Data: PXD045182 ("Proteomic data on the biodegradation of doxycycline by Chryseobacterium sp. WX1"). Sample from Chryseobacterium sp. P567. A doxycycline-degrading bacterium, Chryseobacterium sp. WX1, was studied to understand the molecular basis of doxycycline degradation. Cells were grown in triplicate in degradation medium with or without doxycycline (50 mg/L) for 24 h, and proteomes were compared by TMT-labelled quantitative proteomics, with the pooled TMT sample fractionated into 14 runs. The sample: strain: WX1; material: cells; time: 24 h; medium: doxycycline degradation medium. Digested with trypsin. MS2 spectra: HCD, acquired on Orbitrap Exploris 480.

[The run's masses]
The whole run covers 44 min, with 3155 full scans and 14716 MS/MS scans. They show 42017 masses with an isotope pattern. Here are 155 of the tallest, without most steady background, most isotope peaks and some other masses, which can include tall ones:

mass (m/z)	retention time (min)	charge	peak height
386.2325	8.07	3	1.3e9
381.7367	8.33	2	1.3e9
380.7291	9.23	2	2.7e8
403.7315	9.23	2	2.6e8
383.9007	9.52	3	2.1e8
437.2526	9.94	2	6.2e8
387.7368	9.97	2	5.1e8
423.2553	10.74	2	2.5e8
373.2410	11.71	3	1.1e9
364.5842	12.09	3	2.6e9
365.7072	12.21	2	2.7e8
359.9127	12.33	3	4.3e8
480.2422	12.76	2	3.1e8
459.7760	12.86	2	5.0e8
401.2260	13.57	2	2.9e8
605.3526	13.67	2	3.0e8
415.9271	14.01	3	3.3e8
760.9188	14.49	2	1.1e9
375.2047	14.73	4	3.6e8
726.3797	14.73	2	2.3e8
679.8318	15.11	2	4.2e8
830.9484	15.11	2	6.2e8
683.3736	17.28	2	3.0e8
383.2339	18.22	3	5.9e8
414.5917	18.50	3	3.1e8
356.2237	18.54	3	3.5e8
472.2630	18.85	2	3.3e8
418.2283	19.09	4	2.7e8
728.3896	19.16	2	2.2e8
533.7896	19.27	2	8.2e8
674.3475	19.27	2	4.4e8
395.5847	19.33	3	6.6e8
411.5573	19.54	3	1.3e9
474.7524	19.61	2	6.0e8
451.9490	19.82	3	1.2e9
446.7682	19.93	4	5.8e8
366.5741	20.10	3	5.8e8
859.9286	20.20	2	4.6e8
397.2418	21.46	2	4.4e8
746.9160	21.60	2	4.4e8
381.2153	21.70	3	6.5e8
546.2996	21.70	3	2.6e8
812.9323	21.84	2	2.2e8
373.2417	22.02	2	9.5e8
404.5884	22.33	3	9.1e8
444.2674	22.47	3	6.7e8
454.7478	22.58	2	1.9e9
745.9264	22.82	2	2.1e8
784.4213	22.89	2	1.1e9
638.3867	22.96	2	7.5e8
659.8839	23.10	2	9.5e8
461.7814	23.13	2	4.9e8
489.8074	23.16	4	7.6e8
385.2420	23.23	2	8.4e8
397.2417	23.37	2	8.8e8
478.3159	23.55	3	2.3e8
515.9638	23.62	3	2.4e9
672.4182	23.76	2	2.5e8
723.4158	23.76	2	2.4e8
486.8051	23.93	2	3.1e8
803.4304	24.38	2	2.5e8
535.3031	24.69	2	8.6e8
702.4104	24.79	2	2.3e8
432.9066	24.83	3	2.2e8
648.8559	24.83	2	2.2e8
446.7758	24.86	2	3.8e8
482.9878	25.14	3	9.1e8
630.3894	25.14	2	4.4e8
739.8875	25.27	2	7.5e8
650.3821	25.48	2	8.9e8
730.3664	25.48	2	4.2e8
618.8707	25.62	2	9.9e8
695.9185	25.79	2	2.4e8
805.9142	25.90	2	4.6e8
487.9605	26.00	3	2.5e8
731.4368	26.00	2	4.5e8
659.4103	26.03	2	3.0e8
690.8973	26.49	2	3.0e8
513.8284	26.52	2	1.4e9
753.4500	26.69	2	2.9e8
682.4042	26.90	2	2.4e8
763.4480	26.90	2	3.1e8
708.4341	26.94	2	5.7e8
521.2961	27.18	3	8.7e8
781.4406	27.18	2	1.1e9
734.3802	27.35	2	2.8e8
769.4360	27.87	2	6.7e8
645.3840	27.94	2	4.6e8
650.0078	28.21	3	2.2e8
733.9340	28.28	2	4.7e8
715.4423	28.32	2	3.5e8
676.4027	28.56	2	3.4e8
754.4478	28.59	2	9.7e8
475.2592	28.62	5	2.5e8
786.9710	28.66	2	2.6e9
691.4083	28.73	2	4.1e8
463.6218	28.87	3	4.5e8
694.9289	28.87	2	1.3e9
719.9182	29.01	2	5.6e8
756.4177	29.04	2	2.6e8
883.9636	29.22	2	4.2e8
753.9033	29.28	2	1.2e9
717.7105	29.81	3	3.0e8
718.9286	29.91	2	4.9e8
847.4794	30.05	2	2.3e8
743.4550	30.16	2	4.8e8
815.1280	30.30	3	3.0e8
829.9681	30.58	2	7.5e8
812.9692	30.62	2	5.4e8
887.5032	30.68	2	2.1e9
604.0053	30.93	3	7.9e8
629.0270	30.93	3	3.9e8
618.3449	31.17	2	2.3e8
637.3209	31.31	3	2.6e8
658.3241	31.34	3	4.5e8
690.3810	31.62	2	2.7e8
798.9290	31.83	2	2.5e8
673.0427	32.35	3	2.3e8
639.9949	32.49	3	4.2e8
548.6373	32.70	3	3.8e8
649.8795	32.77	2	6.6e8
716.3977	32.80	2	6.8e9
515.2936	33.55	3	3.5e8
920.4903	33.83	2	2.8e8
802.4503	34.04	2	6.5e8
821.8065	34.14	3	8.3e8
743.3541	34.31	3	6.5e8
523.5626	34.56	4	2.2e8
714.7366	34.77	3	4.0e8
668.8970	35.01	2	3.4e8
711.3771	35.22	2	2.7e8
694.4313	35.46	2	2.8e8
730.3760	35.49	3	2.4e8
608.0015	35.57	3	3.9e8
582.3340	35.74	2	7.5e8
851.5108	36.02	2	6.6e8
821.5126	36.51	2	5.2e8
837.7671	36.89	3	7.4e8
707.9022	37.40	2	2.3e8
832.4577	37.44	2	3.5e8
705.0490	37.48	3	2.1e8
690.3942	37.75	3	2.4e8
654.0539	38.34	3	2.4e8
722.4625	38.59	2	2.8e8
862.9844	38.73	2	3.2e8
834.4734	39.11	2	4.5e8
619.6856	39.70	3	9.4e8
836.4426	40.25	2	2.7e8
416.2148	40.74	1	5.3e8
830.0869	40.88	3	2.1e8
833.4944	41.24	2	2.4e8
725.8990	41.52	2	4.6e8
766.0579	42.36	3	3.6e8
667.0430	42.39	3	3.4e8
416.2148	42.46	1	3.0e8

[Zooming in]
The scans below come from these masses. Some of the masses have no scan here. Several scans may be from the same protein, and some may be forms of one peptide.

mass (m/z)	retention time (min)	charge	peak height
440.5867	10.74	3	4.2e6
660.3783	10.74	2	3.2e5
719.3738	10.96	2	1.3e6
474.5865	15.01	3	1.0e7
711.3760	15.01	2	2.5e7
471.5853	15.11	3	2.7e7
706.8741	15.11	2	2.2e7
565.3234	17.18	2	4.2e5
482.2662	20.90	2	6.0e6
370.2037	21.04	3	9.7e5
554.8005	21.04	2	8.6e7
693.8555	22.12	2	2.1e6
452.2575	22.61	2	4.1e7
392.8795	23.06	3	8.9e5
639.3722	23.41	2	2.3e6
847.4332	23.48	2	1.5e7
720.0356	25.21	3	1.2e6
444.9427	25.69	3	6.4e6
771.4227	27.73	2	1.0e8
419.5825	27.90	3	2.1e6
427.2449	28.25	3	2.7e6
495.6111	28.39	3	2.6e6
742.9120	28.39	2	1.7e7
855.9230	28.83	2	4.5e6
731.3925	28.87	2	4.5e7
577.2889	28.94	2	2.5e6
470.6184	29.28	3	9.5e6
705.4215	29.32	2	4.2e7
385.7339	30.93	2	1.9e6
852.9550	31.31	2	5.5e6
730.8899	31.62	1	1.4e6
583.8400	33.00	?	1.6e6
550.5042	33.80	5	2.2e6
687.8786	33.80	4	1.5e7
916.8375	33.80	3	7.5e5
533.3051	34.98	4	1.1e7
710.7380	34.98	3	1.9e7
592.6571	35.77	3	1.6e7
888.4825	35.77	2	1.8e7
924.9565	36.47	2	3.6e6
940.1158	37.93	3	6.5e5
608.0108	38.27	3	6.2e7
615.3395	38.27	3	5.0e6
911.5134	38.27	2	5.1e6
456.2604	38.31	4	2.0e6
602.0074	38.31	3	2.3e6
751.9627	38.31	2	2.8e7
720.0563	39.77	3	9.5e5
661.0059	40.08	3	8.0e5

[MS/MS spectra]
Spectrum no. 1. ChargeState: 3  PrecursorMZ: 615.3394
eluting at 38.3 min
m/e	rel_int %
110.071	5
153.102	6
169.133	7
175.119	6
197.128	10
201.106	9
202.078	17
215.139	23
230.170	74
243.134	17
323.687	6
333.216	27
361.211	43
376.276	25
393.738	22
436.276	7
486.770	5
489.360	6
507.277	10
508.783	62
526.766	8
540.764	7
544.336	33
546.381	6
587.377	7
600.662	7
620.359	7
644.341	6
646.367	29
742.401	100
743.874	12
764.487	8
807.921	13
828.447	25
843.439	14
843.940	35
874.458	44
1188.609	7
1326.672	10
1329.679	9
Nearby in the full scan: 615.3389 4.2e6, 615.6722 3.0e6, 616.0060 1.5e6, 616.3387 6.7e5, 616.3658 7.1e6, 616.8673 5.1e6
What each peak is:
- 742.401: y12^2+
- 230.170: cleaved tag
- 508.783: y7^2+
- 361.211: b1
- 333.216: a1
- 828.447: b6
- 376.276: y1
- 197.128: internal PV
- 764.487: y5
- 169.133: internal PV-28
- 1188.609: y9
- 546.381: y3
- 644.341: y10^2+
- 489.360: y2
Likeliest peptide: (+229.16)-MPVVGDTEFAGLK(+229.16) + a sodium ion in place of a proton (+21.982 Da) (site open)
How sure: fairly confident
Source protein: 3-phosphoglycerate dehydrogenase (EU348_09225, A0A411DM41, Chryseobacterium indologenes)

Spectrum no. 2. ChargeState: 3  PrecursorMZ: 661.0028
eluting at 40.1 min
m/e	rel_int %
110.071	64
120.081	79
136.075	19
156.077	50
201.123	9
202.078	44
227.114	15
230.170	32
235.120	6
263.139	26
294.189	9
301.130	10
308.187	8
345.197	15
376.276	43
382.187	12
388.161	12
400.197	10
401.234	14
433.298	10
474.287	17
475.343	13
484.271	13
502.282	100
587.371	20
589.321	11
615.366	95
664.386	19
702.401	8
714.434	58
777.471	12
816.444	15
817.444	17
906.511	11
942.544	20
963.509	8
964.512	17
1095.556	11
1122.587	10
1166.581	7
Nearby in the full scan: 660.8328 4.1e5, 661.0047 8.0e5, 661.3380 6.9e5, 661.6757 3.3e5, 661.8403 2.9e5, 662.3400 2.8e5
What each peak is:
- 502.282: b3
- 615.366: b4
- 120.081: imm F
- 110.071: imm H
- 714.434: b5
- 230.170: cleaved tag
- 263.139: y2
- 587.371: a4
- 942.544: b7
- 136.075: imm Y
- 474.287: a3
- 401.234: b2
- 484.271: b3-18
- 388.161: internal SYH
- 382.187: y3-18
- 301.130: internal YH
- 400.197: y3
- 235.120: internal HP
Likeliest peptide: (+229.16)-GNTIVLDFNQSYHPF
How sure: confident
Source protein: DUF1684 domain-containing protein (EU348_14785, A0A411DPU1, Chryseobacterium indologenes)

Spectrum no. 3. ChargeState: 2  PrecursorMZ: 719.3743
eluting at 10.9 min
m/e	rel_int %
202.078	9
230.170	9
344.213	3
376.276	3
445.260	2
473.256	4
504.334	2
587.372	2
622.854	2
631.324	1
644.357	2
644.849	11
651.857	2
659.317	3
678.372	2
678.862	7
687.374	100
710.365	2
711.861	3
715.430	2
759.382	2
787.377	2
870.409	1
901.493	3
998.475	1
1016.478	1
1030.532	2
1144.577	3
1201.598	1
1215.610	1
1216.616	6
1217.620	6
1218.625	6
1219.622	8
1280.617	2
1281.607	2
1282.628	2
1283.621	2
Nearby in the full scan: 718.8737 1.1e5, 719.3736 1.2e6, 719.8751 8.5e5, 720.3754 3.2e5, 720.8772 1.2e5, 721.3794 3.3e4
What each peak is:
- 687.374: precursor-64^2+
- 230.170: cleaved tag
- 473.256: b2
- 376.276: y1
- 901.493: y6-64
- 659.317: b4
- 344.213: b1
- 759.382: a5
- 587.372: y3-64
- 787.377: b5
- 1030.532: y7-64
- 710.365: precursor-18^2+
- 715.430: y4-64
- 445.260: a2
- 504.334: y2
- 870.409: b6-64
- 631.324: a4
- 998.475: b7-64
Likeliest peptide: (+229.16)-NEGEQM(+15.99)QK(+229.16)
How sure: fairly confident
Source protein: Alpha-2-macroglobulin domain-containing protein (EU348_02905, A0A411DIF3, Chryseobacterium indologenes)

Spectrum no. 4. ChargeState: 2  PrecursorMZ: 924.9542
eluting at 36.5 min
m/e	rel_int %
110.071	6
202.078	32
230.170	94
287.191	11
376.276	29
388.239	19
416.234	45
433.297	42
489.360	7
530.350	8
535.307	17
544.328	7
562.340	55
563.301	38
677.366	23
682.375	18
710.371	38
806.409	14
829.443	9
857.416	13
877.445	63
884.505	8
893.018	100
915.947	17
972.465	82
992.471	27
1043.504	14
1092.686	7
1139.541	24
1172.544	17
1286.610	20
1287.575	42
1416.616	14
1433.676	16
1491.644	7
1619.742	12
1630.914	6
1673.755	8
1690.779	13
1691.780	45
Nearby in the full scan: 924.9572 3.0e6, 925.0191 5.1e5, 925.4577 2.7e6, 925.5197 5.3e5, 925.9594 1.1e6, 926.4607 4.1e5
What each peak is:
- 230.170: cleaved tag
- 972.465: b6
- 877.445: y6
- 562.340: y3
- 416.234: b2
- 1287.575: b9
- 433.297: y2
- 563.301: b3
- 710.371: b4
- 376.276: y1
- 992.471: y7
- 1139.541: y8
- 677.366: y4
- 1286.610: y9
- 388.239: a2
- 682.375: a4
- 535.307: a3
- 1172.544: b8
- 915.947: precursor-18^2+
- 1433.676: y10
- 806.409: y5
- 1416.616: b10
- 1043.504: b7
- 287.191: b1
- 544.328: y3-18
Likeliest peptide: (+229.16)-GEFFFDAEDEGK(+229.16)
How sure: confident
Source protein: Aldo/keto reductase (EU348_15605, A0A411DQ77, Chryseobacterium indologenes)

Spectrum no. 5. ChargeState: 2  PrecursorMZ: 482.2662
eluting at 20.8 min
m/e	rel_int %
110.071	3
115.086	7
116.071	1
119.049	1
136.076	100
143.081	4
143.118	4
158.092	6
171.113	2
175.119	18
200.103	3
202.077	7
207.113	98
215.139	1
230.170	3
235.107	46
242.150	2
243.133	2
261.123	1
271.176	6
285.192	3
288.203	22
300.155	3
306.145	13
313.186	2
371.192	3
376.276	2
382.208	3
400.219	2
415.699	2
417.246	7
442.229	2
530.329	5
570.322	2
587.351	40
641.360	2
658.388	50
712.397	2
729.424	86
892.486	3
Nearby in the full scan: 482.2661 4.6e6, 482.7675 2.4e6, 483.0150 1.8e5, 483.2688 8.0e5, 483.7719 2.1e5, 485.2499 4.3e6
What each peak is:
- 136.076: imm Y
- 207.113: a2
- 729.424: y7
- 658.388: y6
- 235.107: b2
- 587.351: y5
- 288.203: y2
- 175.119: y1
- 306.145: b3
- 417.246: y3
- 115.086: internal AA-28
- 158.092: y1-17
- 271.176: y2-17
- 530.329: y4
- 143.081: internal AA
- 143.118: internal GI-28
- 300.155: internal GIE
- 200.103: internal AAG
- 371.192: internal AGIE
- 892.486: y8
- 712.397: y7-17
- 400.219: y3-17
- 171.113: internal GI
- 243.133: internal IE
- 242.150: internal AGI
- 570.322: y5-17
- 313.186: internal AAGI
- 641.360: y6-17
- 215.139: internal IE-28
Likeliest peptide: AYAAGIELR
How sure: confident
Source protein: 3-phosphoglycerate dehydrogenase (EU348_09225, A0A411DM41, Chryseobacterium indologenes)

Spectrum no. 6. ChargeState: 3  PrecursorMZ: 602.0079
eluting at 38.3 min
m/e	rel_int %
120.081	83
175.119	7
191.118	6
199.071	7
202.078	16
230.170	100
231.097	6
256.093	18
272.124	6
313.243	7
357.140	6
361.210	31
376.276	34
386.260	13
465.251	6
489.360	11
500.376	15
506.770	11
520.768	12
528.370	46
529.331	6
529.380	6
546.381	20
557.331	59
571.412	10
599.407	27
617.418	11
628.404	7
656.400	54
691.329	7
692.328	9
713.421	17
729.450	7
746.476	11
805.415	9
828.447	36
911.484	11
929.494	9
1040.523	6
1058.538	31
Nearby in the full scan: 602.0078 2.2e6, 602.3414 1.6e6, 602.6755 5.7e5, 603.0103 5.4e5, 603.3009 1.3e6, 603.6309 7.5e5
What each peak is: none
Likeliest peptide: not identified

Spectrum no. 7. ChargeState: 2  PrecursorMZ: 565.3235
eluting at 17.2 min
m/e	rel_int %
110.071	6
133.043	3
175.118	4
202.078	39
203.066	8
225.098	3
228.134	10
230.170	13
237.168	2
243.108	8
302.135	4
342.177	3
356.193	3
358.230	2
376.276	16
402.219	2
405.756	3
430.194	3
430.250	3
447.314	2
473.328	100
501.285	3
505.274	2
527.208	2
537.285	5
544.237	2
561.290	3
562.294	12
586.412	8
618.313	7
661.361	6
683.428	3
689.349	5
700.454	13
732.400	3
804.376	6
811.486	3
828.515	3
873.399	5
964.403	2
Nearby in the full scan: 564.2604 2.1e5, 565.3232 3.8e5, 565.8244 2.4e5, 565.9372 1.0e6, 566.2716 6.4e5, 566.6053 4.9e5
What each peak is:
- 473.328: y2
- 376.276: y1
- 230.170: cleaved tag
- 700.454: y4
- 228.134: internal VQ
- 586.412: y3
- 243.108: internal QN
- 203.066: b2
- 302.135: b3
- 342.177: internal VQN
- 430.194: b4
- 683.428: y4-17
- 356.193: internal QNL
- 811.486: y5-17
- 828.515: y5
- 544.237: b5
- 527.208: b5-17
Likeliest peptide: SDVQNLPK(+229.16)
How sure: confident
Source protein: Alpha-2-macroglobulin domain-containing protein (EU348_02905, A0A411DIF3, Chryseobacterium indologenes)

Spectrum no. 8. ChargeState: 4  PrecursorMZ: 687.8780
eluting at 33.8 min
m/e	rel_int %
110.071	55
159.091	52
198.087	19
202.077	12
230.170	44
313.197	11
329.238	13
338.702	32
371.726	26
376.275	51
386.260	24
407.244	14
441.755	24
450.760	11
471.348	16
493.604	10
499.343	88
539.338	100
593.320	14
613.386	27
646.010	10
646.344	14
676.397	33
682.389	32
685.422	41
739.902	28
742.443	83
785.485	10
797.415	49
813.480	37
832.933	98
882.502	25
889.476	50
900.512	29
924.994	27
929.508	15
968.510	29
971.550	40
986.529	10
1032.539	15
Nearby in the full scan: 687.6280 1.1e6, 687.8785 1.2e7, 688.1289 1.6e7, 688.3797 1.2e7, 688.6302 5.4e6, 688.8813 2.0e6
What each peak is:
- 539.338: y2
- 832.933: y10^2+
- 499.343: b3
- 742.443: b5
- 110.071: imm H
- 159.091: imm W
- 376.275: y1
- 889.476: y11^2+
- 797.415: y9^2+
- 230.170: cleaved tag
- 685.422: b4
- 971.550: b8
- 813.480: b6
- 676.397: y3
- 682.389: y7^2+
- 338.702: y3^2+
- 968.510: y13^2+
- 900.512: b7
- 739.902: y8^2+
- 924.994: y12^2+
- 882.502: b7-18
- 386.260: b2
- 471.348: a3
- 1032.539: y15^2+
- 929.508: b14^2+
- 593.320: y11^3+
- 646.344: y13^3+ iso1
- 329.238: b1
- 646.010: y13^3+
- 986.529: b15^2+
- 785.485: a6
- 493.604: y8^3+
Likeliest peptide: (+229.16)-VGIWGASALADDK(+229.16)DNTHYK(+229.16)
How sure: confident
Source protein: Uncharacterized protein (EG352_17180, A0AAD0YWV2, Chryseobacterium indologenes)

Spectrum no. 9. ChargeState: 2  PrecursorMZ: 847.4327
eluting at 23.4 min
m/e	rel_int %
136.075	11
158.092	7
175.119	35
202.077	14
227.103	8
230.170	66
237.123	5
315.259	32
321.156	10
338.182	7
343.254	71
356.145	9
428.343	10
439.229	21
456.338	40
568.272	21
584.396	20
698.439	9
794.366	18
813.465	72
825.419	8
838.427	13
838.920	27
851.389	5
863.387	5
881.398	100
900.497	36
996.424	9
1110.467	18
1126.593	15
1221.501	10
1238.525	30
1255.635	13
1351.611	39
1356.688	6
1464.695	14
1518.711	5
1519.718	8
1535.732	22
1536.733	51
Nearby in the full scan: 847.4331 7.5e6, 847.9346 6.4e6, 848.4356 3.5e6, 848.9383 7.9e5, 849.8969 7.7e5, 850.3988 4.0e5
What each peak is:
- 881.398: y7
- 813.465: b5
- 343.254: b1
- 230.170: cleaved tag
- 456.338: b2
- 1351.611: y11
- 900.497: b6
- 175.119: y1
- 315.259: a1
- 1238.525: y10
- 838.920: precursor-17^2+
- 439.229: y3
- 568.272: y4
- 584.396: b3
- 1110.467: y9
- 794.366: y6
- 1126.593: b8
- 1255.635: b9
- 838.427: precursor-18^2+
- 136.075: imm Y
- 1221.501: y10-17
- 428.343: a2
- 321.156: y2-17
- 996.424: y8
- 356.145: internal PEE
- 698.439: b4
- 227.103: internal PE
- 158.092: y1-17
- 338.182: y2
- 1356.688: b10
- 863.387: y7-18
Likeliest peptide: (+229.16)-LIQNDSPEETYR
How sure: confident
Source protein: ABC transporter ATP-binding protein (EU348_15370, A0A411DQ50, Chryseobacterium indologenes)

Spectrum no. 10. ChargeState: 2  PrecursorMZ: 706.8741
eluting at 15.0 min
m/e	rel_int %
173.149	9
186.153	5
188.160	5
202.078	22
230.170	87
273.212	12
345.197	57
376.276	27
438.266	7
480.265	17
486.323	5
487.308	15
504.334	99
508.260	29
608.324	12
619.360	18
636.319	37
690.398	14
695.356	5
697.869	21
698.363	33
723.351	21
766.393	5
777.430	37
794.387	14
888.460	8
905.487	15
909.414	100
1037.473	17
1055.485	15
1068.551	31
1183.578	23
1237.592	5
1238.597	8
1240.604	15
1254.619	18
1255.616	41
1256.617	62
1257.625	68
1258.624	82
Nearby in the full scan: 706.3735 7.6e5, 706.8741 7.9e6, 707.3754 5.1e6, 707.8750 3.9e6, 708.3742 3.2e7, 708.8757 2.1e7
What each peak is:
- 909.414: b6
- 504.334: y2
- 230.170: cleaved tag
- 345.197: b1
- 636.319: b3
- 777.430: y5
- 698.363: precursor-17^2+
- 1068.551: y7
- 508.260: b2
- 376.276: y1
- 697.869: precursor-18^2+
- 723.351: b4
- 619.360: y3
- 1037.473: b7
- 480.265: a2
- 905.487: y6
- 487.308: y2-17
- 794.387: b5
- 690.398: y4
- 608.324: a3
- 888.460: y6-17
- 486.323: y2-18
- 766.393: a5
- 695.356: a4
Likeliest peptide: (+229.16)-DYQSADQK(+229.16)
How sure: confident
Source protein: Alpha-2-macroglobulin domain-containing protein (EU348_02905, A0A411DIF3, Chryseobacterium indologenes)

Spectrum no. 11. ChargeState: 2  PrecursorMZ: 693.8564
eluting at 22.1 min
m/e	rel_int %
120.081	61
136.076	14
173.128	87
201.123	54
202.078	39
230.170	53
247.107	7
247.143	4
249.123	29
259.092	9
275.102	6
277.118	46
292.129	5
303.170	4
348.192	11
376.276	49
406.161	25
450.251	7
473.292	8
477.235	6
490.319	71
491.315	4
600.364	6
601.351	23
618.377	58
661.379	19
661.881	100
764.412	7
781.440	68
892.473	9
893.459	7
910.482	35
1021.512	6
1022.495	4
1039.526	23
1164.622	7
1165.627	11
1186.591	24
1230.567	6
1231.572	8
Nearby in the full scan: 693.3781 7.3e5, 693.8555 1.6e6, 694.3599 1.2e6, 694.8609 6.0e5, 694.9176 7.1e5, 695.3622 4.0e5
What each peak is:
- 173.128: a2
- 490.319: y2
- 781.440: y4
- 120.081: imm F
- 618.377: y3
- 201.123: b2
- 230.170: cleaved tag
- 376.276: y1
- 277.118: internal FE
- 910.482: y5
- 249.123: internal FE-28
- 406.161: internal FEE
- 1186.591: y7
- 1039.526: y6
- 601.351: y3-17
- 136.076: imm Y
- 348.192: b3
- 259.092: internal EE
- 892.473: y5-18
- 473.292: y2-17
- 764.412: y4-17
- 893.459: y5-17
- 477.235: b4
- 1021.512: y6-18
- 600.364: y3-18
- 292.129: internal YQ
- 247.143: internal VF
- 1022.495: y6-17
Likeliest peptide: TVFEEYQNK(+229.16)
How sure: confident
Source protein: Alpha-2-macroglobulin domain-containing protein (EU348_02905, A0A411DIF3, Chryseobacterium indologenes)

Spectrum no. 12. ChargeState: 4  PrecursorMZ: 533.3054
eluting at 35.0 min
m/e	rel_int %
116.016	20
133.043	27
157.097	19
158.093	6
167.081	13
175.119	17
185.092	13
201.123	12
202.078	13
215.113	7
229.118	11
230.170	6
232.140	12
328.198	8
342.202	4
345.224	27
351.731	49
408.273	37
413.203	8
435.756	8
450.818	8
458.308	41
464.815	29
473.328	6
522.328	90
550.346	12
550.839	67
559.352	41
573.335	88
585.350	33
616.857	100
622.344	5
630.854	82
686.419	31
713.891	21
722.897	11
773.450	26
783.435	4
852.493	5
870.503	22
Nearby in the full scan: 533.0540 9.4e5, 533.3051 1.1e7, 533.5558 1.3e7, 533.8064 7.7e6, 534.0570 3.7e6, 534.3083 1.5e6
What each peak is:
- 522.328: b5^2+
- 573.335: y5
- 630.854: b7^2+
- 550.839: b6^2+
- 351.731: b2^2+
- 458.308: y4
- 408.273: b3^2+
- 686.419: y6
- 464.815: b4^2+
- 345.224: y3
- 133.043: imm C(cam)
- 773.450: y7
- 870.503: y8
- 713.891: b9-18^2+
- 157.097: internal PS-28
- 175.119: y1
- 185.092: internal PS
- 167.081: internal PS-18
- 201.123: internal SI
- 232.140: y2
- 722.897: b9^2+
- 229.118: internal DI
- 435.756: y8^2+
- 413.203: internal PSID
- 328.198: y3-17
- 215.113: y2-17
- 230.170: cleaved tag
- 158.093: y1-17
- 622.344: b7-17^2+
- 852.493: y8-18
- 342.202: internal DII
Likeliest peptide: (+229.16)-K(+229.16)DIIDGC(+57.02)PSIDIIGR
How sure: confident
Source protein: 3-phosphoglycerate dehydrogenase (EU348_09225, A0A411DM41, Chryseobacterium indologenes)

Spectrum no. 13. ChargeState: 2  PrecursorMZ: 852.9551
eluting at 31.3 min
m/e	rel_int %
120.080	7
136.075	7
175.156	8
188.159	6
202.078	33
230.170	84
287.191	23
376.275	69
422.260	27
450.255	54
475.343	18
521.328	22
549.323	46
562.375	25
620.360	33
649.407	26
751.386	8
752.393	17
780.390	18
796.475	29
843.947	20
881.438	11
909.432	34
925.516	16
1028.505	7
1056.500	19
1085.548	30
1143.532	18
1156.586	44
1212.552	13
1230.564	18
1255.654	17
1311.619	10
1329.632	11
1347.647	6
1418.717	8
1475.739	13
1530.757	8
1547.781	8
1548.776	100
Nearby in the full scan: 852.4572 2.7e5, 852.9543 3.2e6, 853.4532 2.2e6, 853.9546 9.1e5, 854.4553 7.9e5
What each peak is:
- 230.170: cleaved tag
- 376.275: y1
- 450.255: b2
- 549.323: b3
- 1156.586: y8
- 909.432: b6
- 620.360: b4
- 1085.548: y7
- 796.475: y5
- 422.260: a2
- 649.407: y4
- 562.375: y3
- 287.191: b1
- 521.328: a3
- 843.947: precursor-18^2+
- 1056.500: b7
- 780.390: b5
- 1143.532: b8
- 1230.564: b9
- 475.343: y2
- 1255.654: y9
- 752.393: a5
- 925.516: y6
- 1212.552: b9-18
- 1329.632: b10
- 881.438: a6
- 1311.619: b10-18
- 1418.717: y10
- 120.080: imm F
- 1028.505: a7
- 136.075: imm Y
Likeliest peptide: (+229.16)-GYVAC(+57.02)EFSSVK(+229.16)
How sure: confident
Source protein: Siderophore-interacting protein (EU348_09345, A0A411DLY3, Chryseobacterium indologenes)

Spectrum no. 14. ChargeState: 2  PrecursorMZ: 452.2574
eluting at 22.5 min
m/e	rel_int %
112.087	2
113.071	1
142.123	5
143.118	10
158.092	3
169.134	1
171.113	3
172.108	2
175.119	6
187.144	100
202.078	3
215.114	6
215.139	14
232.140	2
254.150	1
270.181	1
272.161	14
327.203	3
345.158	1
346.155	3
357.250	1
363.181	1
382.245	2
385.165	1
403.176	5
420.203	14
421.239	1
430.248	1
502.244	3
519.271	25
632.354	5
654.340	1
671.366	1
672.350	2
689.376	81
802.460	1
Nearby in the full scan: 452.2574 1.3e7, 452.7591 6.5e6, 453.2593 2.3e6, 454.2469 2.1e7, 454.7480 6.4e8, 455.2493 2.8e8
What each peak is:
- 187.144: a2
- 689.376: y7
- 519.271: y5
- 420.203: y4
- 215.139: b2
- 272.161: b3
- 143.118: internal IG-28
- 175.119: y1
- 215.114: y2-17
- 632.354: y6
- 403.176: y4-17
- 171.113: internal IG
- 502.244: y5-17
- 158.092: y1-17
- 327.203: internal GIVG
- 346.155: y3-17
- 672.350: y7-17
- 112.087: imm R-17
- 232.140: y2
- 270.181: internal GIV
- 802.460: y8
- 363.181: y3
- 345.158: internal VGMG
- 254.150: b3-18
Likeliest peptide: TIGIVGMGR
How sure: confident
Source protein: 3-phosphoglycerate dehydrogenase (EU348_09225, A0A411DM41, Chryseobacterium indologenes)

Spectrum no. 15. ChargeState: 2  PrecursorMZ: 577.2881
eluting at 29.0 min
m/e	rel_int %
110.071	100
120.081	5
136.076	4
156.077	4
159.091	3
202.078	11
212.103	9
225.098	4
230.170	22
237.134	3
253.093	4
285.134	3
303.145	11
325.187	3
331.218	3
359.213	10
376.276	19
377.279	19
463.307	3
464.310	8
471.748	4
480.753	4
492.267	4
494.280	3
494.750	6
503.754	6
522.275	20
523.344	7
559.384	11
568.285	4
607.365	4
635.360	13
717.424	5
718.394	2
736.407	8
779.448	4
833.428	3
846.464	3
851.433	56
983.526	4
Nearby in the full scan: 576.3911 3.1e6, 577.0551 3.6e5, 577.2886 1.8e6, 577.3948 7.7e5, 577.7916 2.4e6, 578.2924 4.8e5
What each peak is:
- 110.071: imm H
- 851.433: b5
- 230.170: cleaved tag
- 522.275: b2
- 635.360: b3
- 303.145: y2
- 359.213: b1
- 736.407: b4
- 494.750: b6^2+
- 120.081: imm F
- 253.093: internal DH
- 225.098: internal DH-28
- 136.076: imm Y
- 568.285: precursor-18^2+
- 607.365: a3
- 833.428: b5-18
- 494.280: a2
- 285.134: y2-18
- 331.218: a1
- 718.394: b4-18
Likeliest peptide: (+229.16)-EYITDHF
How sure: confident
Source protein: Siderophore-interacting protein (EU348_09345, A0A411DLY3, Chryseobacterium indologenes)

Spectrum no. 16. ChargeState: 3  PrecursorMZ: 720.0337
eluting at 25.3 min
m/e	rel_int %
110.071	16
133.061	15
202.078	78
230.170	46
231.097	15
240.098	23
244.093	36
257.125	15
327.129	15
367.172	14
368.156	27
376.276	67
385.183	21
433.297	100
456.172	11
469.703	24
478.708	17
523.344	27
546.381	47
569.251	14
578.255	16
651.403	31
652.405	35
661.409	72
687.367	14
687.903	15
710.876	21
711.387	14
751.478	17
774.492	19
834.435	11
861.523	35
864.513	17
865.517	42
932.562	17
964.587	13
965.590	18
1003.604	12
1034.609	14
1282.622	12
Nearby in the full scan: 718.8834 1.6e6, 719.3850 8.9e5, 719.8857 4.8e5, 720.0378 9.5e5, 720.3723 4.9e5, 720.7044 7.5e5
What each peak is:
- 433.297: y2
- 661.409: y4
- 376.276: y1
- 546.381: y3
- 230.170: cleaved tag
- 861.523: y6
- 368.156: b3-17
- 240.098: b2-17
- 385.183: b3
- 774.492: y5
- 932.562: y7
- 257.125: b2
- 367.172: b3-18
- 1003.604: y8
Likeliest peptide: QQQPSADNSQAAASLDLGK(+229.16)
How sure: confident
Source protein: Alpha-2-macroglobulin domain-containing protein (EU348_02905, A0A411DIF3, Chryseobacterium indologenes)

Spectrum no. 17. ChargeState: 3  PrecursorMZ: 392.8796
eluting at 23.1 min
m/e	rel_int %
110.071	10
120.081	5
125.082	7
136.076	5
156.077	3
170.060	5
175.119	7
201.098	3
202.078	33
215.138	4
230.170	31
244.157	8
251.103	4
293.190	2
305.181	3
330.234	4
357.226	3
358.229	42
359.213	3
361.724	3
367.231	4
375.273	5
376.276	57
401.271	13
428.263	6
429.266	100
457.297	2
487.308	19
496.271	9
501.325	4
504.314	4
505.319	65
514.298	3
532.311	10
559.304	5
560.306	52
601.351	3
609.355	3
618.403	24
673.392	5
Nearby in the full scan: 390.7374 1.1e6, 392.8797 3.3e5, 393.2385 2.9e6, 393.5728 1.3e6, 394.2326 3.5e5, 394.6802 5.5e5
What each peak is: none
Likeliest peptide: unknown

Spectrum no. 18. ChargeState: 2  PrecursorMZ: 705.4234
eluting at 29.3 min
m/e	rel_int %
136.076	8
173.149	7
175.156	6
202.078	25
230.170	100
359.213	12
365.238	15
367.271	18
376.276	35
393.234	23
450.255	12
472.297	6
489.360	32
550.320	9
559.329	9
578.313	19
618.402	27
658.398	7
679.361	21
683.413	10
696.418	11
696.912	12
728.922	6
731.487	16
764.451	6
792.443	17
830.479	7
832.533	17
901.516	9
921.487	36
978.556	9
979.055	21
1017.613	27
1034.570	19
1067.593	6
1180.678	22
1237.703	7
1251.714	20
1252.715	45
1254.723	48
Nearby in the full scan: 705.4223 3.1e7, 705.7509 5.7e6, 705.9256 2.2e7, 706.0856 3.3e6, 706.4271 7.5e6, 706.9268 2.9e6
What each peak is:
- 230.170: cleaved tag
- 921.487: b6
- 376.276: y1
- 489.360: y2
- 1017.613: y7
- 618.402: y3
- 393.234: b1
- 679.361: b4
- 1034.570: b7
- 578.313: b3
- 832.533: y5
- 792.443: b5
- 731.487: y4
- 365.238: a1
- 450.255: b2
- 696.912: precursor-17^2+
- 696.418: precursor-18^2+
- 550.320: a3
- 136.076: imm Y
- 764.451: a5
Likeliest peptide: (+229.16)-YGQTIELK(+229.16)
How sure: fairly confident
Lower-ranked matches: (+229.16)-YGQTLELK(+229.16) (doubtful)
Source protein: a variant or close relative of Alpha-2-macroglobulin domain-containing protein (EU348_02905, A0A411DIF3, Chryseobacterium indologenes)

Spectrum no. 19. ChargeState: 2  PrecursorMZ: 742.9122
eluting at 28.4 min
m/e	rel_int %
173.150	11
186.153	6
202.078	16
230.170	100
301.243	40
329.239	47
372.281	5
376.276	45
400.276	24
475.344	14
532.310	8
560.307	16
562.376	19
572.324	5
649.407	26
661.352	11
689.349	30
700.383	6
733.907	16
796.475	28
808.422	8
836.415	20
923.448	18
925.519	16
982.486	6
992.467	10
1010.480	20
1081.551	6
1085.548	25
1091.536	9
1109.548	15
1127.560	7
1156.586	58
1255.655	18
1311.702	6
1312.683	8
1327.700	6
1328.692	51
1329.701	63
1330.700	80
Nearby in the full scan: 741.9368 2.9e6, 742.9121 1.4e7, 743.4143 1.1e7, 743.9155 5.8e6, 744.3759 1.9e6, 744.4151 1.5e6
Against scan 13, the neutral mass is about 220.09 Da lighter. Recurring here: that scan's y1, y2, y3, y4, y5, y6, y7 and y8. Shifted by that mass: that scan's b3 to 329.239 (b1 here), b4 to 400.276 (b2 here), b5 to 560.307 (b3 here), b6 to 689.349 (b4 here), b7 to 836.415 (b5 here).
What each peak is:
- 230.170: cleaved tag
- 1156.586: y8
- 329.239: b1
- 376.276: y1
- 301.243: a1
- 689.349: b4
- 796.475: y5
- 649.407: y4
- 1085.548: y7
- 400.276: b2
- 836.415: b5
- 1010.480: b7
- 562.376: y3
- 923.448: b6
- 925.519: y6
- 560.307: b3
- 733.907: precursor-18^2+
- 1109.548: b8
- 475.344: y2
- 661.352: a4
- 992.467: b7-18
- 1091.536: b8-18
- 532.310: a3
- 808.422: a5
- 1081.551: a8
- 982.486: a7
- 372.281: a2
Likeliest peptide: (+229.16)-VAC(+57.02)EFSSVK(+229.16)
How sure: confident
Source protein: Siderophore-interacting protein (EU348_09345, A0A411DLY3, Chryseobacterium indologenes)

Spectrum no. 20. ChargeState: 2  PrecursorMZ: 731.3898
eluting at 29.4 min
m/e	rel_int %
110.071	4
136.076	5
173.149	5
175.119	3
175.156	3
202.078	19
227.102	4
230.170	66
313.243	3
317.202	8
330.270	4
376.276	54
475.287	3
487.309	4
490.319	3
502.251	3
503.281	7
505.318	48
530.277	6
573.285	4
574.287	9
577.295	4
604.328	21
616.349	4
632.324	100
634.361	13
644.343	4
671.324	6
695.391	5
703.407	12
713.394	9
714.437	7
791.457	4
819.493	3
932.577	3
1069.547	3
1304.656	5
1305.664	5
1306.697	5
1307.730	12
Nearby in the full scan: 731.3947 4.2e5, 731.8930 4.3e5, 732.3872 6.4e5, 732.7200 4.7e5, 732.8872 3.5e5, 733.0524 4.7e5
What each peak is: none
Likeliest peptide: unassigned

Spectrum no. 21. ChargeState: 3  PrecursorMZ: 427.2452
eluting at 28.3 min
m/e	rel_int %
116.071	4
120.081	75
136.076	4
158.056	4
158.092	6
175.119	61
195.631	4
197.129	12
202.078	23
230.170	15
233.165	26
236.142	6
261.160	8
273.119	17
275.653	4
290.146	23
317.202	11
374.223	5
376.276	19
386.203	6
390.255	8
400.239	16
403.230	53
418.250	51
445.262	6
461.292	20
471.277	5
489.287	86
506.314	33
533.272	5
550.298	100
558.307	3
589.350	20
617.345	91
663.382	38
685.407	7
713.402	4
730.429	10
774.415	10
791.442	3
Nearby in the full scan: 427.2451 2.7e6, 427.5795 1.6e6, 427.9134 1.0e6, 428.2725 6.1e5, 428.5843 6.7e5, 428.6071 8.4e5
What each peak is:
- 550.298: y4
- 617.345: b4
- 489.287: b3
- 120.081: imm F
- 175.119: y1
- 403.230: y3
- 418.250: b2
- 663.382: y5
- 233.165: internal IF-28
- 290.146: y2
- 461.292: a3
- 589.350: a4
- 273.119: y2-17
- 400.239: b2-18
- 230.170: cleaved tag
- 317.202: b1
- 774.415: y6-17
- 730.429: b5
- 261.160: internal IF
- 390.255: a2
- 158.092: y1-17
- 386.203: y3-17
- 533.272: y4-17
- 471.277: b3-18
- 713.402: b5-17
- 275.653: y4^2+
- 791.442: y6
Likeliest peptide: (+229.16)-STAQIFIDR
How sure: confident
Source protein: Alpha-2-macroglobulin domain-containing protein (EU348_02905, A0A411DIF3, Chryseobacterium indologenes)

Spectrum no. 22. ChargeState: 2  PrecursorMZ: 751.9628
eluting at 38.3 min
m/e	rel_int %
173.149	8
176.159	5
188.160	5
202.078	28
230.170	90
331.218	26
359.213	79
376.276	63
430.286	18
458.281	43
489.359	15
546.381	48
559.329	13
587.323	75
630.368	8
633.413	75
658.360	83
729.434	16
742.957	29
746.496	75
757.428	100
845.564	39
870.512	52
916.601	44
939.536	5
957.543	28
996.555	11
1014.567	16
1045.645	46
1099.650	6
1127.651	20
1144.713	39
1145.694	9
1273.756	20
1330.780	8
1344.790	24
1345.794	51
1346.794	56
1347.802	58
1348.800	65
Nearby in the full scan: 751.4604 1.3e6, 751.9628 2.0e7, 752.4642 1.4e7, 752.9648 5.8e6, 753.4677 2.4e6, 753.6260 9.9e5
What each peak is:
- 757.428: b5
- 230.170: cleaved tag
- 658.360: b4
- 359.213: b1
- 746.496: y5
- 633.413: y4
- 587.323: b3
- 376.276: y1
- 870.512: b6
- 546.381: y3
- 1045.645: y8
- 916.601: y7
- 458.281: b2
- 1144.713: y9
- 845.564: y6
- 742.957: precursor-18^2+
- 957.543: b7
- 331.218: a1
- 1127.651: b9
- 430.286: a2
- 1014.567: b8
- 729.434: a5
- 489.359: y2
- 559.329: a3
- 996.555: b8-18
- 630.368: a4
- 1099.650: a9
- 939.536: b7-18
Likeliest peptide: (+229.16)-EVEAVLSGLK(+229.16)
How sure: confident
Source protein: Alpha-2-macroglobulin domain-containing protein (EU348_02905, A0A411DIF3, Chryseobacterium indologenes)

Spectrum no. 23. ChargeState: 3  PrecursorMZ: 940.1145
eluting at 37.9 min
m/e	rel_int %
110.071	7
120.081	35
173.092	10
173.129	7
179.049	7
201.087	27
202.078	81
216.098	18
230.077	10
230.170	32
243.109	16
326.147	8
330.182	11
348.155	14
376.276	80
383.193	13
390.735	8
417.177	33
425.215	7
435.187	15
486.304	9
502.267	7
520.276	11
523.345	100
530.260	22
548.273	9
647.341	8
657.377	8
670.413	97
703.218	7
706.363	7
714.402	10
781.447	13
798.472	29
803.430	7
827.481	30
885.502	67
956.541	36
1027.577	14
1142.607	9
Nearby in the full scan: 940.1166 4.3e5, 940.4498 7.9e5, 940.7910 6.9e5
What each peak is:
- 523.345: y2
- 670.413: y3
- 376.276: y1
- 885.502: y5
- 956.541: y6
- 120.081: imm F
- 417.177: b4-18
- 230.170: cleaved tag
- 798.472: y4
- 201.087: b2
- 530.260: b5-18
- 216.098: internal SQ
- 243.109: internal NQ
- 435.187: b4
- 1027.577: y7
- 348.155: b3
- 781.447: y4-17
- 520.276: a5
- 230.077: internal ND
- 173.092: a2
- 1142.607: y8
- 548.273: b5
- 647.341: b6
Likeliest peptide: AEFSIVNQTVDDDQNDAASQFFK(+229.16)
How sure: confident
Source protein: Alpha-2-macroglobulin domain-containing protein (EU348_02905, A0A411DIF3, Chryseobacterium indologenes)

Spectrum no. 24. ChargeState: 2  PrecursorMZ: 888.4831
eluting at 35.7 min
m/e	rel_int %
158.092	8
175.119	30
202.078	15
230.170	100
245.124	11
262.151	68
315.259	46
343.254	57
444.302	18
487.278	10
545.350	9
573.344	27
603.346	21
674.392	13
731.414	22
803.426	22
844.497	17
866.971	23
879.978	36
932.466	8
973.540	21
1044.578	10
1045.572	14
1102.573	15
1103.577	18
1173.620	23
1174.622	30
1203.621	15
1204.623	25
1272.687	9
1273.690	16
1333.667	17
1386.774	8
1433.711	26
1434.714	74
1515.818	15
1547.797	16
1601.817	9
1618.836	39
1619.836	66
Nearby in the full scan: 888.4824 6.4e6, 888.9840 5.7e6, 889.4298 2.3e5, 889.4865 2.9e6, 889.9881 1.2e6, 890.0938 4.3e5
What each peak is:
- 230.170: cleaved tag
- 262.151: y2
- 343.254: b1
- 315.259: a1
- 175.119: y1
- 1174.622: b9 iso1
- 573.344: b3
- 1433.711: y13
- 1173.620: b9
- 803.426: y7
- 731.414: b5
- 603.346: y5
- 973.540: b7
- 1103.577: y10 iso1
- 444.302: b2
- 844.497: b6
- 1203.621: y11
- 1102.573: y10
- 674.392: b4
- 245.124: y2-17
- 1044.578: b8
- 1272.687: b10
- 545.350: a3
- 158.092: y1-17
- 932.466: y8
Likeliest peptide: (+229.16)-ITETGLEAEVLESR
How sure: confident
Source protein: ABC transporter ATP-binding protein (EU348_15370, A0A411DQ50, Chryseobacterium indologenes)

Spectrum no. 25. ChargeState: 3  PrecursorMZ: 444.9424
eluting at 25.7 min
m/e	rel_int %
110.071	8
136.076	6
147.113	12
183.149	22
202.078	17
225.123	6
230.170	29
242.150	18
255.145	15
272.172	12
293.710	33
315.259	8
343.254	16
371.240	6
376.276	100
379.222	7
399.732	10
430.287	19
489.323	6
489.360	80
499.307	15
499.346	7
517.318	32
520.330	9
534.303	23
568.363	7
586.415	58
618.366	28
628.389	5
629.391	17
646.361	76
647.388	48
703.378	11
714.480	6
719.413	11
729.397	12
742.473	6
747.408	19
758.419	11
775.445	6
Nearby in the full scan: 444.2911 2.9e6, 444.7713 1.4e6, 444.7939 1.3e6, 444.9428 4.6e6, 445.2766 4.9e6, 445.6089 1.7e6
What each peak is:
- 376.276: y1
- 489.360: y2
- 646.361: b4
- 586.415: y3
- 293.710: y3^2+
- 517.318: b3
- 230.170: cleaved tag
- 618.366: a4
- 747.408: b5
- 430.287: b2
- 343.254: b1
- 499.307: b3-18
- 729.397: b5-18
- 719.413: a5
- 315.259: a1
- 489.323: a3
Likeliest peptide: (+229.16)-ISSETPLK(+229.16)
How sure: confident
Source protein: a variant or close relative of Alpha-2-macroglobulin domain-containing protein (EU348_02905, A0A411DIF3, Chryseobacterium indologenes)

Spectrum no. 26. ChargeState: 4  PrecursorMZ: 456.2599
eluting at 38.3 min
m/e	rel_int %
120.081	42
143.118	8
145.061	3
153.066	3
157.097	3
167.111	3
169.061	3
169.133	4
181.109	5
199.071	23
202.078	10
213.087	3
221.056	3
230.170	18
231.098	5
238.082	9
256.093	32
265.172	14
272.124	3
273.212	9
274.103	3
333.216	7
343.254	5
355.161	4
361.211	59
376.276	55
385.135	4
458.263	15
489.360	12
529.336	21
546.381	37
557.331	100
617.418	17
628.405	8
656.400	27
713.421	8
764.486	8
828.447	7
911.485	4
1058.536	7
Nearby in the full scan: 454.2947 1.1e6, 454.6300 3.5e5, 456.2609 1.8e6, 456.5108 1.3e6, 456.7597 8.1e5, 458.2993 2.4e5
Against scan 1, the neutral mass is about 21.99 Da lighter. Recurring here: that scan's b1, b6, y1, y2, y3 and y5.
What each peak is:
- 557.331: b3
- 361.211: b1
- 376.276: y1
- 120.081: imm F
- 546.381: y3
- 256.093: internal GDT-18
- 656.400: b4
- 529.336: a3
- 230.170: cleaved tag
- 617.418: y4
- 458.263: b2
- 489.360: y2
- 713.421: b5
- 764.486: y5
- 628.405: a4
- 333.216: a1
- 828.447: b6
- 1058.536: b8
- 231.098: internal TE
- 911.485: b7-18
- 157.097: internal VG
- 274.103: internal GDT
- 213.087: internal TE-18
- 272.124: internal VGD
Likeliest peptide: (+229.16)-MPVVGDTEFAGLK(+229.16)
How sure: confident
Source protein: 3-phosphoglycerate dehydrogenase (EU348_09225, A0A411DM41, Chryseobacterium indologenes)

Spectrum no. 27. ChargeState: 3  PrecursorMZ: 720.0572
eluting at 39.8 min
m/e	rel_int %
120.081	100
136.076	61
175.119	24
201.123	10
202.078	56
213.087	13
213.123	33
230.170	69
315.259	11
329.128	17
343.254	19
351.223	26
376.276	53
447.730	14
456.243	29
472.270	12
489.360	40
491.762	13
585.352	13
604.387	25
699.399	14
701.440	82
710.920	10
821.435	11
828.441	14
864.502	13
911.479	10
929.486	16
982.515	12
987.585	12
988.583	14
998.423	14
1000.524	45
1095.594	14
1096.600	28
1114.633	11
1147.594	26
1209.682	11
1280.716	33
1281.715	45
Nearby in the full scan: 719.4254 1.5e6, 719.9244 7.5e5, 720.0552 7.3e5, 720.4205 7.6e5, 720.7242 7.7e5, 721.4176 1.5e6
What each peak is:
- 120.081: imm F
- 701.440: y4
- 230.170: cleaved tag
- 136.076: imm Y
- 376.276: y1
- 1000.524: b7
- 489.360: y2
- 1147.594: b8
- 351.223: y4^2+
- 604.387: y3
- 929.486: b6
- 699.399: b4
- 828.441: b5
- 585.352: b3
- 213.087: internal PD
- 864.502: y5
- 472.270: b2
- 982.515: b7-18
- 911.479: b6-18
Likeliest peptide: (+229.16)-QNLNETAFFYPDLK(+229.16)
How sure: confident
Source protein: Alpha-2-macroglobulin domain-containing protein (EU348_02905, A0A411DIF3, Chryseobacterium indologenes)

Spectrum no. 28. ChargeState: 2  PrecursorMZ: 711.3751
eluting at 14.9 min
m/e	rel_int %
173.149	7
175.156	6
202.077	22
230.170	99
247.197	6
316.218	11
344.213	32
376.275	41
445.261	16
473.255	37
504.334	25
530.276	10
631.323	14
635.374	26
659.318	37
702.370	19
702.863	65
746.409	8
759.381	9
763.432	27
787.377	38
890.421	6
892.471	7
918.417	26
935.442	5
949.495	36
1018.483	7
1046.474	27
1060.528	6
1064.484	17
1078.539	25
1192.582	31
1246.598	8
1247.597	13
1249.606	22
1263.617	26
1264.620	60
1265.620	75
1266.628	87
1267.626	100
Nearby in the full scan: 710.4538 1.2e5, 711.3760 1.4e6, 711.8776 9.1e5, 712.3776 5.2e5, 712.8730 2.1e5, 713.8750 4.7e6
Relative to scan 3, the neutral mass is about 16.00 Da lighter. The peaks in common include that scan's b1, b2, b4, b5, y1 and y2.
What each peak is:
- 230.170: cleaved tag
- 702.863: precursor-17^2+
- 376.275: y1
- 787.377: b5
- 659.318: b4
- 473.255: b2
- 949.495: y6
- 344.213: b1
- 763.432: y4
- 1046.474: b7
- 635.374: y3
- 918.417: b6
- 1078.539: y7
- 504.334: y2
- 702.370: precursor-18^2+
- 445.261: a2
- 631.323: a4
- 316.218: a1
- 530.276: b3
- 759.381: a5
- 746.409: y4-17
- 892.471: y5
- 1018.483: a7
- 890.421: a6
- 1060.528: y7-18
Likeliest peptide: (+229.16)-NEGEQMQK(+229.16)
How sure: confident
Source protein: Alpha-2-macroglobulin domain-containing protein (EU348_02905, A0A411DIF3, Chryseobacterium indologenes)

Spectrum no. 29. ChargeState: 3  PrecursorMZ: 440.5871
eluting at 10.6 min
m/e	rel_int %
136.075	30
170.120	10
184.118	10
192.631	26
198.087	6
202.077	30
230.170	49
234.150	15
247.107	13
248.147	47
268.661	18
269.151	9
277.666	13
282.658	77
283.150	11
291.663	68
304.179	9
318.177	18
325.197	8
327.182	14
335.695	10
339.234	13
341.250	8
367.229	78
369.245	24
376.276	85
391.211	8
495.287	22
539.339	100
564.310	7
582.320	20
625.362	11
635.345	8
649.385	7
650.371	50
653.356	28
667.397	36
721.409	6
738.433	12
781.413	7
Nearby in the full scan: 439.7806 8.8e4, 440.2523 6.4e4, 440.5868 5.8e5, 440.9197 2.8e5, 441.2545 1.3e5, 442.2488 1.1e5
What each peak is:
- 539.339: y2
- 376.276: y1
- 367.229: b1
- 282.658: b3-18^2+
- 291.663: b3^2+
- 650.371: y3-17
- 230.170: cleaved tag
- 248.147: b2^2+
- 667.397: y3
- 136.075: imm Y
- 653.356: b4
- 495.287: b2
- 582.320: b3
- 318.177: b4-18^2+
- 327.182: b4^2+
- 339.234: a1
- 738.433: y4
- 625.362: a4
- 283.150: b3-17^2+
- 184.118: b1^2+
- 391.211: b5^2+
- 635.345: b4-18
- 564.310: b3-18
- 781.413: b5
- 649.385: y3-18
- 721.409: y4-17
Likeliest peptide: (+229.16)-HQSAQYK(+229.16)
How sure: confident
Source protein: ABC transporter ATP-binding protein (EU348_08695, A0A411DLM9, Chryseobacterium indologenes)

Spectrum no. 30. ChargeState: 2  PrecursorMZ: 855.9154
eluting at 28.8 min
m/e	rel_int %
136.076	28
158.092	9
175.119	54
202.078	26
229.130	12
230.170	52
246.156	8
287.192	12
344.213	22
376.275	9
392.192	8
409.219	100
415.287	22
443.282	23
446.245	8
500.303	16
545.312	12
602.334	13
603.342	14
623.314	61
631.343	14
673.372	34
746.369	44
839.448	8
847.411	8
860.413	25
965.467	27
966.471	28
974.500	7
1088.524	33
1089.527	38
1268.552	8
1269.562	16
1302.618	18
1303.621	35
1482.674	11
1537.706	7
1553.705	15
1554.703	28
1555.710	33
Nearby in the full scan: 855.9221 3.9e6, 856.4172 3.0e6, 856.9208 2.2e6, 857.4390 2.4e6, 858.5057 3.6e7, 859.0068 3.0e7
What each peak is:
- 409.219: y3
- 623.314: y5
- 175.119: y1
- 230.170: cleaved tag
- 746.369: b6
- 1089.527: b9 iso1
- 1088.524: b9
- 966.471: y8 iso1
- 136.076: imm Y
- 965.467: y8
- 860.413: b7
- 443.282: b3
- 415.287: a3
- 344.213: b2
- 1302.618: b11
- 500.303: b4
- 631.343: b5
- 287.192: b1
- 229.130: y2-17
- 158.092: y1-17
- 847.411: precursor-17^2+
- 1268.552: y11
- 392.192: y3-17
- 246.156: y2
Likeliest peptide: (+229.16)-GGVGMDNIDVDYAR
How sure: confident
Source protein: 3-phosphoglycerate dehydrogenase (EU348_09225, A0A411DM41, Chryseobacterium indologenes)

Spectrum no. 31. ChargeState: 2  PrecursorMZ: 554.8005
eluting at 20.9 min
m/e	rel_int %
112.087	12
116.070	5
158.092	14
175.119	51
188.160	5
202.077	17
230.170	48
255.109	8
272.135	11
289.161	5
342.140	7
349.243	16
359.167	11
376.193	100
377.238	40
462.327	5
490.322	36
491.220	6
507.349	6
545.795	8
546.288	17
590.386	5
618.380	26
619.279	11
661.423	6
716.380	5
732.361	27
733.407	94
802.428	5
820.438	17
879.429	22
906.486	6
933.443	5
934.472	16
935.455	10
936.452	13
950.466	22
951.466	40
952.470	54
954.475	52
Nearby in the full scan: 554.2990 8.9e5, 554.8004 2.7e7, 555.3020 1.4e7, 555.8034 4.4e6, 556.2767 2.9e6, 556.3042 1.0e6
What each peak is:
- 376.193: y3
- 733.407: b4
- 175.119: y1
- 230.170: cleaved tag
- 377.238: b1
- 490.322: b2
- 732.361: y6
- 618.380: b3
- 546.288: precursor-17^2+
- 820.438: b5
- 349.243: a1
- 158.092: y1-17
- 112.087: imm R-17
- 619.279: y5
- 272.135: y2-17
- 359.167: y3-17
- 545.795: precursor-18^2+
- 491.220: y4
- 289.161: y2
- 462.327: a2
- 716.380: b4-17
- 590.386: a3
- 802.428: b5-18
Likeliest peptide: (+229.16)-FLQDSNR
How sure: confident
Source protein: 3-phosphoglycerate dehydrogenase (EU348_09225, A0A411DM41, Chryseobacterium indologenes)

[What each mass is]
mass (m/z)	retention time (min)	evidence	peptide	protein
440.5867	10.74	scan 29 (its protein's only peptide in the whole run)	(+229.16)-HQSAQYK(+229.16)	ABC transporter ATP-binding protein (A0A411DLM9) (rests on one peptide)
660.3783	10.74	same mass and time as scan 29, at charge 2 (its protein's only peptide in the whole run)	(+229.16)-HQSAQYK(+229.16)	ABC transporter ATP-binding protein (A0A411DLM9) (rests on one peptide)
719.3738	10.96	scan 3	(+229.16)-NEGEQM(+15.99)QK(+229.16)	Alpha-2-macroglobulin domain-containing protein (A0A411DIF3)
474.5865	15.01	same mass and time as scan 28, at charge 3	(+229.16)-NEGEQMQK(+229.16)	Alpha-2-macroglobulin domain-containing protein (A0A411DIF3)
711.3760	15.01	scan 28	(+229.16)-NEGEQMQK(+229.16)	Alpha-2-macroglobulin domain-containing protein (A0A411DIF3)
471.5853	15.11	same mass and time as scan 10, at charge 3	(+229.16)-DYQSADQK(+229.16)	Alpha-2-macroglobulin domain-containing protein (A0A411DIF3)
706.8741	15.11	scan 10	(+229.16)-DYQSADQK(+229.16)	Alpha-2-macroglobulin domain-containing protein (A0A411DIF3)
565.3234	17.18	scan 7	SDVQNLPK(+229.16)	Alpha-2-macroglobulin domain-containing protein (A0A411DIF3)
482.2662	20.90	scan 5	AYAAGIELR	3-phosphoglycerate dehydrogenase (A0A411DM41)
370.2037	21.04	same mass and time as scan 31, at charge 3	(+229.16)-FLQDSNR	3-phosphoglycerate dehydrogenase (A0A411DM41)
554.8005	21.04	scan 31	(+229.16)-FLQDSNR	3-phosphoglycerate dehydrogenase (A0A411DM41)
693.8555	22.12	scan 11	TVFEEYQNK(+229.16)	Alpha-2-macroglobulin domain-containing protein (A0A411DIF3)
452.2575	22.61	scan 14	TIGIVGMGR	3-phosphoglycerate dehydrogenase (A0A411DM41)
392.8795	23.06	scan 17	unknown	-
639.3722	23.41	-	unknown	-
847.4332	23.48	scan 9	(+229.16)-LIQNDSPEETYR	ABC transporter ATP-binding protein (A0A411DQ50)
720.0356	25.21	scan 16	QQQPSADNSQAAASLDLGK(+229.16)	Alpha-2-macroglobulin domain-containing protein (A0A411DIF3)
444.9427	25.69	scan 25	(+229.16)-ISSETPLK(+229.16)	a variant or close relative of Alpha-2-macroglobulin domain-containing protein (A0A411DIF3)
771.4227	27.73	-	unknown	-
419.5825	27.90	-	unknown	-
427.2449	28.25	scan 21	(+229.16)-STAQIFIDR	Alpha-2-macroglobulin domain-containing protein (A0A411DIF3)
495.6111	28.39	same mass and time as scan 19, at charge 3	(+229.16)-VAC(+57.02)EFSSVK(+229.16)	Siderophore-interacting protein (A0A411DLY3)
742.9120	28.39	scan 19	(+229.16)-VAC(+57.02)EFSSVK(+229.16)	Siderophore-interacting protein (A0A411DLY3)
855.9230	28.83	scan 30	(+229.16)-GGVGMDNIDVDYAR	3-phosphoglycerate dehydrogenase (A0A411DM41)
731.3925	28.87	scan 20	unknown	-
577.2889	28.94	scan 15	(+229.16)-EYITDHF	Siderophore-interacting protein (A0A411DLY3)
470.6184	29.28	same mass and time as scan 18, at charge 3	(+229.16)-YGQTIELK(+229.16)	a variant or close relative of Alpha-2-macroglobulin domain-containing protein (A0A411DIF3)
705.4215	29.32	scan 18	(+229.16)-YGQTIELK(+229.16)	a variant or close relative of Alpha-2-macroglobulin domain-containing protein (A0A411DIF3)
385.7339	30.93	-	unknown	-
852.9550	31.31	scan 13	(+229.16)-GYVAC(+57.02)EFSSVK(+229.16)	Siderophore-interacting protein (A0A411DLY3)
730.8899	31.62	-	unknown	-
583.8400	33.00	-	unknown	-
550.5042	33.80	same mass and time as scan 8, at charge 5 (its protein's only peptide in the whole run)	(+229.16)-VGIWGASALADDK(+229.16)DNTHYK(+229.16)	Uncharacterized protein (A0AAD0YWV2) (rests on one peptide)
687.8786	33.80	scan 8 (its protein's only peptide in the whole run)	(+229.16)-VGIWGASALADDK(+229.16)DNTHYK(+229.16)	Uncharacterized protein (A0AAD0YWV2) (rests on one peptide)
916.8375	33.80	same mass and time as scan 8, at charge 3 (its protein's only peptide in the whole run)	(+229.16)-VGIWGASALADDK(+229.16)DNTHYK(+229.16)	Uncharacterized protein (A0AAD0YWV2) (rests on one peptide)
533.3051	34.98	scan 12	(+229.16)-K(+229.16)DIIDGC(+57.02)PSIDIIGR	3-phosphoglycerate dehydrogenase (A0A411DM41)
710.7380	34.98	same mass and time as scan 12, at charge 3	(+229.16)-K(+229.16)DIIDGC(+57.02)PSIDIIGR	3-phosphoglycerate dehydrogenase (A0A411DM41)
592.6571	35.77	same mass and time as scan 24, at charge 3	(+229.16)-ITETGLEAEVLESR	ABC transporter ATP-binding protein (A0A411DQ50)
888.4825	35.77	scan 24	(+229.16)-ITETGLEAEVLESR	ABC transporter ATP-binding protein (A0A411DQ50)
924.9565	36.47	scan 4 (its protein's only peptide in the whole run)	(+229.16)-GEFFFDAEDEGK(+229.16)	Aldo/keto reductase (A0A411DQ77) (rests on one peptide)
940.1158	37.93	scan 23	AEFSIVNQTVDDDQNDAASQFFK(+229.16)	Alpha-2-macroglobulin domain-containing protein (A0A411DIF3)
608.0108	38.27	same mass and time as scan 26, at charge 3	(+229.16)-MPVVGDTEFAGLK(+229.16)	3-phosphoglycerate dehydrogenase (A0A411DM41)
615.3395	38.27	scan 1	(+229.16)-MPVVGDTEFAGLK(+229.16) plus a sodium ion in place of a proton (+21.982 Da), site not determined	3-phosphoglycerate dehydrogenase (A0A411DM41)
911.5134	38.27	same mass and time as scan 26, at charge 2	(+229.16)-MPVVGDTEFAGLK(+229.16)	3-phosphoglycerate dehydrogenase (A0A411DM41)
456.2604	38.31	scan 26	(+229.16)-MPVVGDTEFAGLK(+229.16)	3-phosphoglycerate dehydrogenase (A0A411DM41)
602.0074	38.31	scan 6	unknown	-
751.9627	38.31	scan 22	(+229.16)-EVEAVLSGLK(+229.16)	Alpha-2-macroglobulin domain-containing protein (A0A411DIF3)
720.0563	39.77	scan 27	(+229.16)-QNLNETAFFYPDLK(+229.16)	Alpha-2-macroglobulin domain-containing protein (A0A411DIF3)
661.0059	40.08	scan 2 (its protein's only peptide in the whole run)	(+229.16)-GNTIVLDFNQSYHPF	DUF1684 domain-containing protein (A0A411DPU1) (rests on one peptide)

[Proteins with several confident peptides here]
- Scans 1, 5, 12, 14, 26, 30 and 31: 6 peptides of 3-phosphoglycerate dehydrogenase (EU348_09225, A0A411DM41, Chryseobacterium indologenes). These scans cover residues 56-84, 115-121, 123-135, 137-145 and 148-156 of its 319 residues.
- Scans 3, 7, 10, 11, 16, 18, 21, 22, 23, 25, 27 and 28: 11 peptides of Alpha-2-macroglobulin domain-containing protein (EU348_02905, A0A411DIF3, Chryseobacterium indologenes) or of its close relatives.
- Scans 9 and 24: 2 peptides of ABC transporter ATP-binding protein (EU348_15370, A0A411DQ50, Chryseobacterium indologenes). These scans cover residues 214-225 and 264-277 of its 311 residues.
- Scans 13, 15 and 19: 3 peptides of Siderophore-interacting protein (EU348_09345, A0A411DLY3, Chryseobacterium indologenes). These scans cover residues 17-23 and 216-226 of its 270 residues.